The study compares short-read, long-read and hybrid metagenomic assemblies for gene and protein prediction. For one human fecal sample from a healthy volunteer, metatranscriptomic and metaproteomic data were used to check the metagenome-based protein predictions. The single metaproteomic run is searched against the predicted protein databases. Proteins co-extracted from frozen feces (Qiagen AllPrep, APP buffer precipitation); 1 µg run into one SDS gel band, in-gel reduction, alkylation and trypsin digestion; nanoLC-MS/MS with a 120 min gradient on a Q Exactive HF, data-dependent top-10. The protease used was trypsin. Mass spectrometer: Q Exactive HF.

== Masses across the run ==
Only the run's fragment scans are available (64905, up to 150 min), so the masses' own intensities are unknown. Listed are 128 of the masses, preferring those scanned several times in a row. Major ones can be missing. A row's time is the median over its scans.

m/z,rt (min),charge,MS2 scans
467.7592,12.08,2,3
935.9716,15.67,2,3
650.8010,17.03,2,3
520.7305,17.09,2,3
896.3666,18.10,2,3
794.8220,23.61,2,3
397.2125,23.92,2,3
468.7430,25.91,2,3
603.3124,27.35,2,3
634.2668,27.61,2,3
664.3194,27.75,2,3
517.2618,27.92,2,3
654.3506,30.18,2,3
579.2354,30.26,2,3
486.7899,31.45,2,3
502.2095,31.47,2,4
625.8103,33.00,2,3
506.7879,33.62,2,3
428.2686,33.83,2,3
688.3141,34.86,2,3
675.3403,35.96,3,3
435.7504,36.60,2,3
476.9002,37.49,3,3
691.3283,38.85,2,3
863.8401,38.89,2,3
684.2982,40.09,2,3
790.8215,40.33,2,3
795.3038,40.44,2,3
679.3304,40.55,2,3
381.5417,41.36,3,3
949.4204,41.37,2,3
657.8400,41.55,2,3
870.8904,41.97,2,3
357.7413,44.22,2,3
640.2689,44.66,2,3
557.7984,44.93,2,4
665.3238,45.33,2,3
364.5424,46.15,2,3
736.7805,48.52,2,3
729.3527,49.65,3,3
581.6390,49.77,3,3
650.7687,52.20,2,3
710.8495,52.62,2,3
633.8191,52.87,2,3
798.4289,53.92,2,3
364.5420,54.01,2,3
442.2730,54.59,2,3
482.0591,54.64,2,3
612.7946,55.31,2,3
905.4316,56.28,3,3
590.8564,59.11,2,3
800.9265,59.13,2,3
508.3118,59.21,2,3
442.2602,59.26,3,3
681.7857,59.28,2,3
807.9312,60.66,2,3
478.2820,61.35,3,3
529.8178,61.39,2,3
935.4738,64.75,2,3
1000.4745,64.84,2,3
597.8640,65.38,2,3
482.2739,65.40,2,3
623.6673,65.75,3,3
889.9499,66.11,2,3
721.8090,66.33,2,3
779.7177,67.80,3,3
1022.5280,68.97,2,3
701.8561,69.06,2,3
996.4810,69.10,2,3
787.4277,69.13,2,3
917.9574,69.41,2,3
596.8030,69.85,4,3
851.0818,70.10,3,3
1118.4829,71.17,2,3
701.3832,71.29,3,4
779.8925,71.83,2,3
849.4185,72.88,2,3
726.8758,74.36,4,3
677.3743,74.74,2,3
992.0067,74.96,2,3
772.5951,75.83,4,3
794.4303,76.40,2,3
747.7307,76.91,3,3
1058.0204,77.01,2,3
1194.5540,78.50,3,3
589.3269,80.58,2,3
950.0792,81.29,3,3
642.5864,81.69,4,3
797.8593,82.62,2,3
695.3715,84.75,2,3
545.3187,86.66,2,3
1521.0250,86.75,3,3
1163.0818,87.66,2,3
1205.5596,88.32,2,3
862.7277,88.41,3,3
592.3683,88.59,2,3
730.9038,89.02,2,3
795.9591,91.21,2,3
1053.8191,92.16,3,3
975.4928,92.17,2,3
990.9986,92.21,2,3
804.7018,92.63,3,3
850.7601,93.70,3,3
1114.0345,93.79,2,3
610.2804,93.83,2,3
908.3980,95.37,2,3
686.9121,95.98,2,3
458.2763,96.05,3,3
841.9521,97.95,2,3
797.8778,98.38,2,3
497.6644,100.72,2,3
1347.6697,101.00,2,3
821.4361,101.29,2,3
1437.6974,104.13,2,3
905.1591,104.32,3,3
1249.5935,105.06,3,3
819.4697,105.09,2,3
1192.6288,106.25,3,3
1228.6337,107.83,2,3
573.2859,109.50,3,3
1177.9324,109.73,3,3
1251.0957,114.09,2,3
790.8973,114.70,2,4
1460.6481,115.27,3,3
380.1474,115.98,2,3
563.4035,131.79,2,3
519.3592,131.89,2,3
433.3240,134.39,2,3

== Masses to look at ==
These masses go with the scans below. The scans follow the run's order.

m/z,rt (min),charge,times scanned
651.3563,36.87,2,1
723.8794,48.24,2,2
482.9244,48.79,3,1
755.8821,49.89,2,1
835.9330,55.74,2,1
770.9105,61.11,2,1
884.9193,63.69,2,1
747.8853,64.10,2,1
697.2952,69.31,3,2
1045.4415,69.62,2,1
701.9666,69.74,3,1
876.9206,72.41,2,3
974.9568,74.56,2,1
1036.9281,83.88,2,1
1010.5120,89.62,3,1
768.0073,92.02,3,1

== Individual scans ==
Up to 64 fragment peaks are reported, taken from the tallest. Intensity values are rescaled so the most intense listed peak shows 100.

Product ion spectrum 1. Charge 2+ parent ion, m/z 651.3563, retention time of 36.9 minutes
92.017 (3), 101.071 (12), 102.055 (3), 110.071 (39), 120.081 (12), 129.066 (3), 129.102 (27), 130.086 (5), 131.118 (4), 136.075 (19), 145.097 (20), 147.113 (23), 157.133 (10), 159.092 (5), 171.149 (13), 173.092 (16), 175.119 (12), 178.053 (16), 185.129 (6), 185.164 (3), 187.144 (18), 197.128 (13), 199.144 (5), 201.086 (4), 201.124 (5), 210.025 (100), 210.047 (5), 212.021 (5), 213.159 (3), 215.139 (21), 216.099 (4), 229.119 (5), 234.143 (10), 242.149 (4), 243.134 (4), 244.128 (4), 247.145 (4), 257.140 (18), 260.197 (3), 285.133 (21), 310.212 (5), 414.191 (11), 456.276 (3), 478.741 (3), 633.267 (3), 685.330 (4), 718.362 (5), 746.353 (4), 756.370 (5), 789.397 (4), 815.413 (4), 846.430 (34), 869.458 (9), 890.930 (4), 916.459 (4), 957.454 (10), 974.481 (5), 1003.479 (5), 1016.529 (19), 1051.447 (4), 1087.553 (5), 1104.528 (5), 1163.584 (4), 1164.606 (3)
Best hit: ITLQGASQQDIK, probability 0.99
What each peak is:
  101.07 Q immonium
  129.10 y1-H2O
  130.09 y1-NH3
  147.11 y1
  187.14 a2
  197.13 b2-H2O
  215.14 b2
  260.20 y2
  310.21 b3-H2O
  456.28 b4
  478.74 y9-H2O++
  718.36 y6
  789.40 y7
  846.43 y8
  957.45 y9-NH3
  974.48 y9
  1087.55 y10

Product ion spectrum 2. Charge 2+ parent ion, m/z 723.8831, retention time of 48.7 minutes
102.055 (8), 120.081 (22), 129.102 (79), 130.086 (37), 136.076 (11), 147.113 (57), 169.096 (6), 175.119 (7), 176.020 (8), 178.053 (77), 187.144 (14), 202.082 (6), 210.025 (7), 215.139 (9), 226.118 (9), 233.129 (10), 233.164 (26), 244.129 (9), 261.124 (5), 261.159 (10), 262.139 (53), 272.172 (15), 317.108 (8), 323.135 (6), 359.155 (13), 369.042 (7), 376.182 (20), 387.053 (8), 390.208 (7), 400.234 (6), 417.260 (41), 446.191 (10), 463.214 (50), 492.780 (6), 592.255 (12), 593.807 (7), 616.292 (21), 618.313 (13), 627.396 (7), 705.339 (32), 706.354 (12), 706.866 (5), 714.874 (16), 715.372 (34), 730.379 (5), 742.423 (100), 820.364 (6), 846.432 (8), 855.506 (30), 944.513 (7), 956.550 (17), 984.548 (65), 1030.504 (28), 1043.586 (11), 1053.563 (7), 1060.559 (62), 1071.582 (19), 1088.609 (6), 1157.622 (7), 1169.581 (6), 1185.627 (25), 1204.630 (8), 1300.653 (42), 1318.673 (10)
Best hit: FLRPLDIESNDK, probability 0.99
What each peak is:
  102.06 E immonium
  120.08 F immonium
  129.10 y1-H2O
  130.09 y1-NH3
  147.11 y1
  202.08 int SN
  233.16 a2
  244.13 y2-H2O
  261.16 b2
  262.14 y2
  317.11 int SND
  359.16 y3-NH3
  376.18 y3
  400.23 b3-NH3
  417.26 b3
  446.19 y4-NH3
  463.21 y4
  492.78 b8++
  592.26 y5
  593.81 y10++
  627.40 b5
  705.34 y6
  714.87 prec-H2O++
  715.37 prec-NH3++
  742.42 b6
  820.36 y7
  855.51 b7
  956.55 a8
  984.55 b8
  1030.50 y9
  1043.59 a9
  1053.56 b9-H2O
  1071.58 b9
  1157.62 a10
  1169.58 y10-NH3
  1185.63 b10
  1300.65 b11

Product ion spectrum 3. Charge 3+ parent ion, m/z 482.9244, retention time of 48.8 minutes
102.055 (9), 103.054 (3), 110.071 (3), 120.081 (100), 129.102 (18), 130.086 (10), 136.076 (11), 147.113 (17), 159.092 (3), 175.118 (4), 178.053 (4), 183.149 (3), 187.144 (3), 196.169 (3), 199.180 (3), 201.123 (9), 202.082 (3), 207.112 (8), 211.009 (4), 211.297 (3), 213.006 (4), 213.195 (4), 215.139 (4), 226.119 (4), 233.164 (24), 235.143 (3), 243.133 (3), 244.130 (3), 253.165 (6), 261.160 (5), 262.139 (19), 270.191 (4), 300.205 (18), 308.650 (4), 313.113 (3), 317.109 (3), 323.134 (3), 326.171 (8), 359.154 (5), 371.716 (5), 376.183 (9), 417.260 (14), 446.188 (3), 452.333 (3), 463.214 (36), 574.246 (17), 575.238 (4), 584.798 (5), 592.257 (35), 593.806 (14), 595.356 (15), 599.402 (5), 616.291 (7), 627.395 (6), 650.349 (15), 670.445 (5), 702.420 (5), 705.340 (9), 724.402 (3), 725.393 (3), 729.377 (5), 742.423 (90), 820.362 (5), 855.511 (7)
The same neutral mass as scan 2, in a different charge state and at about the same time. Shared peaks include scan 2's y1, y2, y3, y4, y5, y6, y7 and y10++.
Best hit: FLRPLDIESNDK, probability 0.99
What each peak is:
  102.06 E immonium
  120.08 F immonium
  129.10 y1-H2O
  130.09 y1-NH3
  147.11 y1
  202.08 int SN
  215.14 int IE-CO
  233.16 a2
  243.13 int IE
  244.13 y2-H2O
  261.16 b2
  262.14 y2
  270.19 int LR
  317.11 int SND
  326.17 int PLD
  359.15 y3-NH3
  371.72 b6++
  376.18 y3
  417.26 b3
  446.19 y4-NH3
  463.21 y4
  574.25 y5-H2O
  584.80 b10-NH3++
  592.26 y5
  593.81 y10++
  599.40 a5
  627.40 b5
  650.35 y11++
  705.34 y6
  725.39 b6-NH3
  742.42 b6
  820.36 y7
  855.51 b7

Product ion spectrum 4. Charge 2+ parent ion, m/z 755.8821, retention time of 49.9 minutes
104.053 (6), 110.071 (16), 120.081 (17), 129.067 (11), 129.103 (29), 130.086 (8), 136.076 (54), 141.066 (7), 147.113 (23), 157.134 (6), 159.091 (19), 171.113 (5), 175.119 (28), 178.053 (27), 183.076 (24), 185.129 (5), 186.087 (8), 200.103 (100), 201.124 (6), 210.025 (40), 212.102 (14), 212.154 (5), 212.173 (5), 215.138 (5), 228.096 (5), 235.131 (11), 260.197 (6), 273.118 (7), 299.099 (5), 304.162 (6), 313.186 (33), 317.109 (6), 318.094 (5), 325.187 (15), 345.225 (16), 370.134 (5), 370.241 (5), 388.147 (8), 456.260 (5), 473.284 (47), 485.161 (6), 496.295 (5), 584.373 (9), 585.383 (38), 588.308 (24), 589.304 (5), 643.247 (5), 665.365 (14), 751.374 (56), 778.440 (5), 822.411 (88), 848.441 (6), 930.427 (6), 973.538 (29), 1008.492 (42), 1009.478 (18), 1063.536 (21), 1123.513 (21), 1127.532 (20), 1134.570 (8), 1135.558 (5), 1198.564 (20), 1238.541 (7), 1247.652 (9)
Best hit: AQLASDM[Oxidation]LNYQIK, probability 0.99
What each peak is:
  104.05 M immonium
  129.10 y1-H2O
  130.09 y1-NH3
  136.08 Y immonium
  147.11 y1
  183.08 b2-NH3
  200.10 b2
  260.20 y2
  313.19 b3
  665.37 y5
  778.44 y6
  1063.54 y9-CH4SO
  1123.51 b10
  1127.53 y9
  1134.57 y10-CH4SO
  1198.56 y10

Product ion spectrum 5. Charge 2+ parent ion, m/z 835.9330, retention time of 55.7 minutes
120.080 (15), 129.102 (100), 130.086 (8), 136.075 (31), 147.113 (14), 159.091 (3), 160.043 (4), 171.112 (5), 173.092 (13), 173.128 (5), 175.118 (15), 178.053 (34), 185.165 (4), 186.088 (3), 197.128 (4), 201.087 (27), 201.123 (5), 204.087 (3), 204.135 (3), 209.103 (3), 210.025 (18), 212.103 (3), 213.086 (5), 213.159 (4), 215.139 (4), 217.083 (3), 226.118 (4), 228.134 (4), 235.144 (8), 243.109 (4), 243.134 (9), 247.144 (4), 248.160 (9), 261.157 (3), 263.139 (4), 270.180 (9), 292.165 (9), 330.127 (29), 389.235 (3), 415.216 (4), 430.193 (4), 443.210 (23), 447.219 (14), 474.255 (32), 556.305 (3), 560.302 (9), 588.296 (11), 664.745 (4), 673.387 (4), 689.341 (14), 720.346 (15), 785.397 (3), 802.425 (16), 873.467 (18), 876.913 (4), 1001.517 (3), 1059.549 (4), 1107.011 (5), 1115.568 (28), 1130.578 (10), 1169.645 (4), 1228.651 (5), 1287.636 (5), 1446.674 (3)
Best hit: AEELINQALTNPETK, probability 0.99
What each peak is:
  129.10 y1-H2O
  130.09 y1-NH3
  147.11 y1
  173.09 a2
  201.09 b2
  248.16 y2
  330.13 b3
  415.22 a4
  443.21 b4
  474.26 y4
  556.31 b5
  588.30 y5
  689.34 y6
  785.40 y7-NH3
  802.43 y7
  873.47 y8
  1001.52 y9
  1115.57 y10
  1228.65 y11

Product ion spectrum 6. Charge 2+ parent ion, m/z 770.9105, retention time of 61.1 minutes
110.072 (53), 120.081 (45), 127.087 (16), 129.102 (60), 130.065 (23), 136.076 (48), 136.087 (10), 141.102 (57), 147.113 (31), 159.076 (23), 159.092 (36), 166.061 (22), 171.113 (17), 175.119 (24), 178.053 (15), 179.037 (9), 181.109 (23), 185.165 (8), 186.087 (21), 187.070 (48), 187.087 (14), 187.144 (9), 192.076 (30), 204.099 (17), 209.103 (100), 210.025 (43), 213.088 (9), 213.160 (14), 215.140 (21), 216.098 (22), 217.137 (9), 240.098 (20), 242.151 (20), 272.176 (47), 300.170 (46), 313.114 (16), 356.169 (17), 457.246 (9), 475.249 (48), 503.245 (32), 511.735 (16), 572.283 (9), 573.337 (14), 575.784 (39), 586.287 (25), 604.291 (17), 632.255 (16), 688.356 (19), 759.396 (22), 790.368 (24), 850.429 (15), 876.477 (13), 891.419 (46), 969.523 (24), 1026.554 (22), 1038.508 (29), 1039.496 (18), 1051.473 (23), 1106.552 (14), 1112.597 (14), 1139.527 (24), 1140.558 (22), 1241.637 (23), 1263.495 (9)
Best hit: LWTNGPIADKLQQG, probability 0.99
What each peak is:
  159.09 W immonium
  186.09 y2-H2O
  187.07 y2-NH3
  204.10 y2
  272.18 a2
  300.17 b2
  572.28 b5
  573.34 y5
  688.36 y6
  759.40 y7
  969.52 y9
  1026.55 y10
  1241.64 y12

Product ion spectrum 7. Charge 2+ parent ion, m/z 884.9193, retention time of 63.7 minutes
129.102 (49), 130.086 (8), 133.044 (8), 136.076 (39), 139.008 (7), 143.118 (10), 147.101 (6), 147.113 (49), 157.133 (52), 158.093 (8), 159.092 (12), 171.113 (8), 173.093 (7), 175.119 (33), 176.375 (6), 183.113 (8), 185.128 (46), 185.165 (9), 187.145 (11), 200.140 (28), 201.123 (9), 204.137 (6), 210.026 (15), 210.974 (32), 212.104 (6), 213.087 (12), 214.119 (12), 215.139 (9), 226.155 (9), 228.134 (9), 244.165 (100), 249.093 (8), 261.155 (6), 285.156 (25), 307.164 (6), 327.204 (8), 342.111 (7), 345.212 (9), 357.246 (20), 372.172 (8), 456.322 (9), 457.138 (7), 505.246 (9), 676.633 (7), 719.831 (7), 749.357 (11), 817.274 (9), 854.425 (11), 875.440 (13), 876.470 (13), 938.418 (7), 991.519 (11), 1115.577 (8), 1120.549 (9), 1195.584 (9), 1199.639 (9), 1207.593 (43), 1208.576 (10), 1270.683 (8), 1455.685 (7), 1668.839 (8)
Best hit: AIETM[Oxidation]SEDGTFDVLPK, probability 0.99
What each peak is:
  129.10 y1-H2O
  130.09 y1-NH3
  147.11 y1
  157.13 a2
  185.13 b2
  226.16 y2-H2O
  244.17 y2
  357.25 y3
  456.32 y4
  719.83 y13-NH3++
  876.47 y8
  991.52 y9
  1120.55 y10
  1207.59 y11
  1455.69 y13

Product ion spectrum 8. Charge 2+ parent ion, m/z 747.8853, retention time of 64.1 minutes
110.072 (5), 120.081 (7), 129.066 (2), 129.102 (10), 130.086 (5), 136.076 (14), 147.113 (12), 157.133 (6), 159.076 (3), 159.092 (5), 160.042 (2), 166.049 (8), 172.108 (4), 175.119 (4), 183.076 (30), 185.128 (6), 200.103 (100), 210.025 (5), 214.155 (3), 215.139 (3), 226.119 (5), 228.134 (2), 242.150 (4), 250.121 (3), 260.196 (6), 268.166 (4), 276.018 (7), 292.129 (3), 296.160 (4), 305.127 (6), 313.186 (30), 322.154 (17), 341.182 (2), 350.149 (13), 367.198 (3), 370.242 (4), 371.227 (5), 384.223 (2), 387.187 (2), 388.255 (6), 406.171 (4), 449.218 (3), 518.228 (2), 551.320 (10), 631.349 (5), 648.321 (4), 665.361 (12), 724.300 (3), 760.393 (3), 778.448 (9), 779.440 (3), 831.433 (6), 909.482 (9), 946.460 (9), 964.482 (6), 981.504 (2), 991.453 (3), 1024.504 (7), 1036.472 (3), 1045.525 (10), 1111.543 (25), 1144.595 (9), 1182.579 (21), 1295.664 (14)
Against scan 4, the neutral mass is about 15.99 Da lighter. Recurring here: that scan's b2, b3, y1, y2, y5 and y6. Shifted by that mass: that scan's y9 to 1111.54, y10 to 1182.58.
Best hit: AQLASDMLNYQIK, probability 0.99
What each peak is:
  129.10 y1-H2O
  130.09 y1-NH3
  136.08 Y immonium
  147.11 y1
  157.13 int LA-CO
  159.08 int AS
  172.11 a2
  183.08 b2-NH3
  185.13 int LA
  200.10 b2
  214.16 int QL-CO
  228.13 int LN
  242.15 int QL
  260.20 y2
  292.13 int YQ
  296.16 b3-NH3
  313.19 b3
  367.20 b4-NH3
  370.24 y3-H2O
  371.23 y3-NH3
  384.22 b4
  387.19 int LASD
  388.26 y3
  406.17 int NYQ
  551.32 y4
  665.36 y5
  778.45 y6
  909.48 y7
  1024.50 y8
  1111.54 y9
  1182.58 y10
  1295.66 y11

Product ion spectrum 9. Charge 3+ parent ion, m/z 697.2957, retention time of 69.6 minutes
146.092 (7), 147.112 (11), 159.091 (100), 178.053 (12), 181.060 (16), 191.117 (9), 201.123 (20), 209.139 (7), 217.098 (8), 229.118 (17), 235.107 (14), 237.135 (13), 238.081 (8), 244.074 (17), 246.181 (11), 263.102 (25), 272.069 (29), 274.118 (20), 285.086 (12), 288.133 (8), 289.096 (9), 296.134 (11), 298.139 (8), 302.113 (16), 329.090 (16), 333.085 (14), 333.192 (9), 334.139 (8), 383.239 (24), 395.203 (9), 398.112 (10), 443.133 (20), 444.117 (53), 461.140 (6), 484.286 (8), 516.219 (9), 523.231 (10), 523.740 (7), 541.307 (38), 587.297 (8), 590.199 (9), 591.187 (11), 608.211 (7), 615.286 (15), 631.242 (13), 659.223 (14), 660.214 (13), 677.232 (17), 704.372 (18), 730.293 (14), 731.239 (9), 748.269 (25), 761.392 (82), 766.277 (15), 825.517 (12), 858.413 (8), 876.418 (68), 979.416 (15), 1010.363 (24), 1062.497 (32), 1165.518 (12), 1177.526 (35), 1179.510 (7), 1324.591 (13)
Best hit: QC[Carbamidomethyl]GDFSAFDWDGYGTHVK, probability 0.99
What each peak is:
  147.11 y1
  159.09 W immonium
  209.14 int HV-CO
  217.10 int FS-H2O
  235.11 int FS
  237.14 int HV
  246.18 y2
  263.10 int DF
  272.07 b2-NH3
  274.12 int DW-CO
  289.10 b2
  296.13 int GTH
  302.11 int DW
  329.09 b3-NH3
  333.09 int C[Carbamidomethyl]GD
  334.14 int AFD
  383.24 y3
  395.20 int GTHV
  443.13 b4-H2O
  444.12 b4-NH3
  461.14 b4
  484.29 y4
  541.31 y5
  590.20 b5-H2O
  591.19 b5-NH3
  608.21 b5
  677.23 b6-H2O
  704.37 y6
  748.27 b7-H2O
  761.39 y7
  766.28 b7
  858.41 y8-H2O
  876.42 y8
  1010.36 b9-H2O
  1062.50 y9
  1177.53 y10
  1324.59 y11

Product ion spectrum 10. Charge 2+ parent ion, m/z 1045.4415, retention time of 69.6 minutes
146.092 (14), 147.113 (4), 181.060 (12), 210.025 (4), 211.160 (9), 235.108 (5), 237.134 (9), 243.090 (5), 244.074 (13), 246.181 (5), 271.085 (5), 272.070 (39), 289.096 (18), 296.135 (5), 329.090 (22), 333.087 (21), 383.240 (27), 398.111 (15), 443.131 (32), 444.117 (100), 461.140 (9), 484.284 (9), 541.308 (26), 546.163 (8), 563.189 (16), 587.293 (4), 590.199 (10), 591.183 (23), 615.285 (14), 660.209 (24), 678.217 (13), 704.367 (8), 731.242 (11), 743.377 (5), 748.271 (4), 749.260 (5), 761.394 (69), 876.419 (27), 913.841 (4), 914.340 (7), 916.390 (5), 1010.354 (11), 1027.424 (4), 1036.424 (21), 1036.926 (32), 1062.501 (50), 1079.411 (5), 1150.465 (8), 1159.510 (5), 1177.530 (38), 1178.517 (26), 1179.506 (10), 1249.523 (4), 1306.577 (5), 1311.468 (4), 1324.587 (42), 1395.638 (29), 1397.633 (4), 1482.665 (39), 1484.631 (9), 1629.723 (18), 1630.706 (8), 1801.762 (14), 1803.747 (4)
The same neutral mass as scan 9, at another charge and at about the same time. Shared peaks include scan 9's y4, y5, y6, y7, y8, y9, y10 and y11.
Best hit: QC[Carbamidomethyl]GDFSAFDWDGYGTHVK, probability 0.99
What each peak is:
  147.11 y1
  235.11 int FS
  237.13 int HV
  246.18 y2
  271.09 b2-H2O
  272.07 b2-NH3
  289.10 b2
  296.14 int GTH
  329.09 b3-NH3
  333.09 int C[Carbamidomethyl]GD
  383.24 y3
  443.13 b4-H2O
  444.12 b4-NH3
  461.14 b4
  484.28 y4
  541.31 y5
  590.20 b5-H2O
  591.18 b5-NH3
  678.22 b6-NH3
  704.37 y6
  743.38 y7-H2O
  748.27 b7-H2O
  749.26 b7-NH3
  761.39 y7
  876.42 y8
  913.84 b16-H2O++
  914.34 b16-NH3++
  1010.35 b9-H2O
  1036.42 prec-H2O++
  1036.93 prec-NH3++
  1062.50 y9
  1159.51 y10-H2O
  1177.53 y10
  1306.58 y11-H2O
  1311.47 b11-H2O
  1324.59 y11
  1395.64 y12
  1482.67 y13
  1629.72 y14
  1801.76 y16

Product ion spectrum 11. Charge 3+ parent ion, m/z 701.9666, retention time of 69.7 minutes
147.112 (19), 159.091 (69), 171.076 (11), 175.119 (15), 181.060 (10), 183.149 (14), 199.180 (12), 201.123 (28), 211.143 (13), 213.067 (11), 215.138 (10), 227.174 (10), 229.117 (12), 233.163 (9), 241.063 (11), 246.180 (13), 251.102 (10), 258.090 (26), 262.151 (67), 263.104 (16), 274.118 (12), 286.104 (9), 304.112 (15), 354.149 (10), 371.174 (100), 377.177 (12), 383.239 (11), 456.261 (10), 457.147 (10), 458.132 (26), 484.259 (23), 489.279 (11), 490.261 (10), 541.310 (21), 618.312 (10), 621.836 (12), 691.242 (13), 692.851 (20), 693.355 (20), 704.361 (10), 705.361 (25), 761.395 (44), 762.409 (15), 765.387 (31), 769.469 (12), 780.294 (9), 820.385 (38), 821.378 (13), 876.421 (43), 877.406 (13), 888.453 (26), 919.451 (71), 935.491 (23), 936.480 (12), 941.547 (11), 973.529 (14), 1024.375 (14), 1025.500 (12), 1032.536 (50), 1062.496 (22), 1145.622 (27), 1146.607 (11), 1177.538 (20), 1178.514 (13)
Compared with scan 10, this peptide measures about 14.01 Da heavier. Recurring here: that scan's y2, y3, y5, y6, y7, y8, y9 and y10.
Best hit: QC[Propionamide]GDFSAFDWDGYGTHVK, probability 0.70 / something unlisted, probability 0.30
What each peak is:
  147.11 y1
  159.09 W immonium
  246.18 y2
  262.15 y5-H2O++
  383.24 y3
  457.15 b4-H2O
  458.13 b4-NH3
  541.31 y5
  691.24 b6-H2O
  704.36 y6
  761.40 y7
  780.29 b7
  876.42 y8
  1024.38 b9-H2O
  1062.50 y9
  1177.54 y10

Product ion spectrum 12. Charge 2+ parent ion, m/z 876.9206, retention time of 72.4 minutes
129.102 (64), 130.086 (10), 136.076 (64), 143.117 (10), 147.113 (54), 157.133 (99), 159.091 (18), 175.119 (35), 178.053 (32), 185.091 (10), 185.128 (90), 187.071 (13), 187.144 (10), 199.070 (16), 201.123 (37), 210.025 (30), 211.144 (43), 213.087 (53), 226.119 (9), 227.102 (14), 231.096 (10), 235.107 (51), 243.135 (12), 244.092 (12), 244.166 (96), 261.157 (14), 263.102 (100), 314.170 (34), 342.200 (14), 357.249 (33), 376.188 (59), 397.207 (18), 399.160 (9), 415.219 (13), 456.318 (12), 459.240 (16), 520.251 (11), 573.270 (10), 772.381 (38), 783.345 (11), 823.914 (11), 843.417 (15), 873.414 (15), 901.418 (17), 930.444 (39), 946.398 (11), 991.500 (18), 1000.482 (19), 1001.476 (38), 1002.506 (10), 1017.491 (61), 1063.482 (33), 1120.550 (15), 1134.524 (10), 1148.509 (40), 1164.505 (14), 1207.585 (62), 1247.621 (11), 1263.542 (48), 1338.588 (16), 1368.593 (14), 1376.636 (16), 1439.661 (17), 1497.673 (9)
Compared with scan 7, the neutral mass is about 16.00 Da lighter. Shared peaks include that scan's b2, y1, y2, y3, y4, y9, y10 and y11. Shifted by that mass: that scan's y13 to 1439.66.
Best hit: AIETMSEDGTFDVLPK, probability 0.99
What each peak is:
  129.10 y1-H2O
  130.09 y1-NH3
  147.11 y1
  157.13 a2
  185.13 b2
  244.17 y2
  314.17 b3
  357.25 y3
  397.21 b4-H2O
  415.22 b4
  456.32 y4
  991.50 y9
  1120.55 y10
  1207.59 y11
  1439.66 y13

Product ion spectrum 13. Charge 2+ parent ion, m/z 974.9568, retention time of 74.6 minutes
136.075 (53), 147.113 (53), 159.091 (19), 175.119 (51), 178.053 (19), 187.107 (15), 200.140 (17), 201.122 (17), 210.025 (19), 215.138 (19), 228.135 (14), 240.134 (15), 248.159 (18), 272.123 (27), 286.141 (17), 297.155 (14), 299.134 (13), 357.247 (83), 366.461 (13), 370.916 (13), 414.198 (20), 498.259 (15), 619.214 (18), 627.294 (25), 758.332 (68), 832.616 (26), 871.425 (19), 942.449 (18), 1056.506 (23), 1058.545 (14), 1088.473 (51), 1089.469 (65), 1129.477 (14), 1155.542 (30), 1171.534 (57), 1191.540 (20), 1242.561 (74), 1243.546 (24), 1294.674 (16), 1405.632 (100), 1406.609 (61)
Best hit: ASVGDIYADNAIMSEYTK picked at isotope +1, probability 0.98
What each peak is:
  136.08 Y immonium
  147.11 y1
  187.11 int SV
  240.13 b3-H2O
  248.16 y2
  272.12 int VGD
  286.14 int GDI
  297.16 b4-H2O
  414.20 int DNAI
  627.29 y5
  758.33 y6
  871.43 y7
  942.45 y8
  1056.51 y9
  1171.53 y10
  1242.56 y11
  1405.63 y12

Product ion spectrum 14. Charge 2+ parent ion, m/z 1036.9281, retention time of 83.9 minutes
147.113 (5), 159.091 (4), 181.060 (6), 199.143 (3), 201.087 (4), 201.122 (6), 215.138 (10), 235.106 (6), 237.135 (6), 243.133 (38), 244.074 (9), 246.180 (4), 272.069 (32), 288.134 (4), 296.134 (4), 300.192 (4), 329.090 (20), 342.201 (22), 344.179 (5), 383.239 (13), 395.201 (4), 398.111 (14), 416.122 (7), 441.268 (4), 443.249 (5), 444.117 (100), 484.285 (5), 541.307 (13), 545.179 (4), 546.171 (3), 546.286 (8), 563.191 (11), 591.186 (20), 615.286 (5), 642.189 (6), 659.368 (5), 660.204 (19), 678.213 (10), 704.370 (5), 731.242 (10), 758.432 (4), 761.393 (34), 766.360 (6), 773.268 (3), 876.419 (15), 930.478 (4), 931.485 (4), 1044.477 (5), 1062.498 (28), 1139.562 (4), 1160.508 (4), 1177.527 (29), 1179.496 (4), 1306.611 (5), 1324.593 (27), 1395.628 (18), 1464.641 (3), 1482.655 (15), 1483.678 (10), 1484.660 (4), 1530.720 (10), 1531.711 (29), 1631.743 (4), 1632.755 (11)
Compared with scan 9, the neutral mass is about 17.02 Da lighter. The peaks in common include scan 9's y4, y5, y6, y7, y8, y9, y10 and y11. Shifted by that mass: scan 9's b2 to 272.07, b4 to 444.12, b5 to 591.19.
Best hit: [Gln->pyro-Glu]-QC[Carbamidomethyl]GDFSAFDWDGYGTHVK, probability 0.99
What each peak is:
  147.11 y1
  159.09 W immonium
  235.11 int FS
  237.14 int HV
  244.07 a2
  246.18 y2
  272.07 b2
  296.13 int GTH
  329.09 b3
  383.24 y3
  395.20 int GTHV
  416.12 a4
  444.12 b4
  484.29 y4
  541.31 y5
  563.19 a5
  591.19 b5
  660.20 b6-H2O
  678.21 b6
  704.37 y6
  731.24 b7-H2O
  761.39 y7
  876.42 y8
  1044.48 y9-H2O
  1062.50 y9
  1160.51 y10-NH3
  1177.53 y10
  1324.59 y11
  1395.63 y12
  1464.64 y13-H2O
  1482.66 y13

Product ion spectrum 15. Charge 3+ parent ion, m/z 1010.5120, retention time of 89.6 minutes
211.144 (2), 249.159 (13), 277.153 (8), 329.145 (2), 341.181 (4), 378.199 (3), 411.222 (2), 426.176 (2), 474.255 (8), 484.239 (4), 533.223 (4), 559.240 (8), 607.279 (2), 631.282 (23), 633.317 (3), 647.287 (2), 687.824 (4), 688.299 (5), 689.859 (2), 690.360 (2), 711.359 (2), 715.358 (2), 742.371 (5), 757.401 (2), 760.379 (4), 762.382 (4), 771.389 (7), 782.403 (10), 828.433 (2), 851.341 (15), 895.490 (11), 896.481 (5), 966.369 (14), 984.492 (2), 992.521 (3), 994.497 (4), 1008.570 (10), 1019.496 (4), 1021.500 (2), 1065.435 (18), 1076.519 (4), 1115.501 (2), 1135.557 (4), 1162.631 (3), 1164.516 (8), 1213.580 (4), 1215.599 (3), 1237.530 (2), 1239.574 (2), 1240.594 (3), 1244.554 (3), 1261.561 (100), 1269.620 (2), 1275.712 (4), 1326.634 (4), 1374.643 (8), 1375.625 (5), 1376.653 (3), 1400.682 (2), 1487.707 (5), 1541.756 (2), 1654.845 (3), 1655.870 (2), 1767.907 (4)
Best hit: unidentified

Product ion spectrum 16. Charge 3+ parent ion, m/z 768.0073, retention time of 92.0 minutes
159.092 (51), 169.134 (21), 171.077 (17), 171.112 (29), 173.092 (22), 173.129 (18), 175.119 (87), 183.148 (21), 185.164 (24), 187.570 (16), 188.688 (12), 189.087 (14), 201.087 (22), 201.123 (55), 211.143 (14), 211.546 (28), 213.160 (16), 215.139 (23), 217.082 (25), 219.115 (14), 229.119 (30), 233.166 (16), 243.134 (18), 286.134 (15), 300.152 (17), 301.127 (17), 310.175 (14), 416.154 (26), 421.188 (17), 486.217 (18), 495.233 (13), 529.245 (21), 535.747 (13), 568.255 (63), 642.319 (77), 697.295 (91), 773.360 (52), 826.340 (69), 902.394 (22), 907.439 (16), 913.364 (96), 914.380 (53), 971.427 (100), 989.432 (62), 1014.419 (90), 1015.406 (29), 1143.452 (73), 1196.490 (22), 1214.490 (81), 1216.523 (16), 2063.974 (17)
Best hit: YHDILMESVAETSEEFMDR, probability 0.99
What each peak is:
  171.08 int TS-H2O
  171.11 int VA
  173.09 int AE-CO
  175.12 y1
  189.09 int TS
  201.09 int AE
  201.12 int DI-CO
  217.08 int ES
  229.12 int DI
  300.15 int VAE
  301.13 b2
  416.15 b3
  421.19 y3
  486.22 b8-H2O++
  529.25 b4
  535.75 b9-H2O++
  568.26 y4
  642.32 b5
  697.30 y5
  773.36 b6
  826.34 y6
  902.39 b7
  913.36 y7
  971.43 b8-H2O
  989.43 b8
  1014.42 y8
  1143.45 y9
  1196.49 y10-H2O
  1214.49 y10

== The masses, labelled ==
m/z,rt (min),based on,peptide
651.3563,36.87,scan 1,ITLQGASQQDIK
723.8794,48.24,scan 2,FLRPLDIESNDK
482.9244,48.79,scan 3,FLRPLDIESNDK
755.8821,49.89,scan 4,AQLASDM[Oxidation]LNYQIK
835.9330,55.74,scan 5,AEELINQALTNPETK
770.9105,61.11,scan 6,LWTNGPIADKLQQG
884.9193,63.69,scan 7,AIETM[Oxidation]SEDGTFDVLPK
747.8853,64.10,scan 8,AQLASDMLNYQIK
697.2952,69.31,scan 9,QC[Carbamidomethyl]GDFSAFDWDGYGTHVK
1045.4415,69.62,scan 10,QC[Carbamidomethyl]GDFSAFDWDGYGTHVK
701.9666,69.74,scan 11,QC[Propionamide]GDFSAFDWDGYGTHVK (uncertain)
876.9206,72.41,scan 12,AIETMSEDGTFDVLPK
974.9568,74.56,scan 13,ASVGDIYADNAIMSEYTK picked at isotope +1
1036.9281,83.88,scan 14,[Gln->pyro-Glu]-QC[Carbamidomethyl]GDFSAFDWDGYGTHVK
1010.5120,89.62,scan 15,unknown
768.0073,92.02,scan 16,YHDILMESVAETSEEFMDR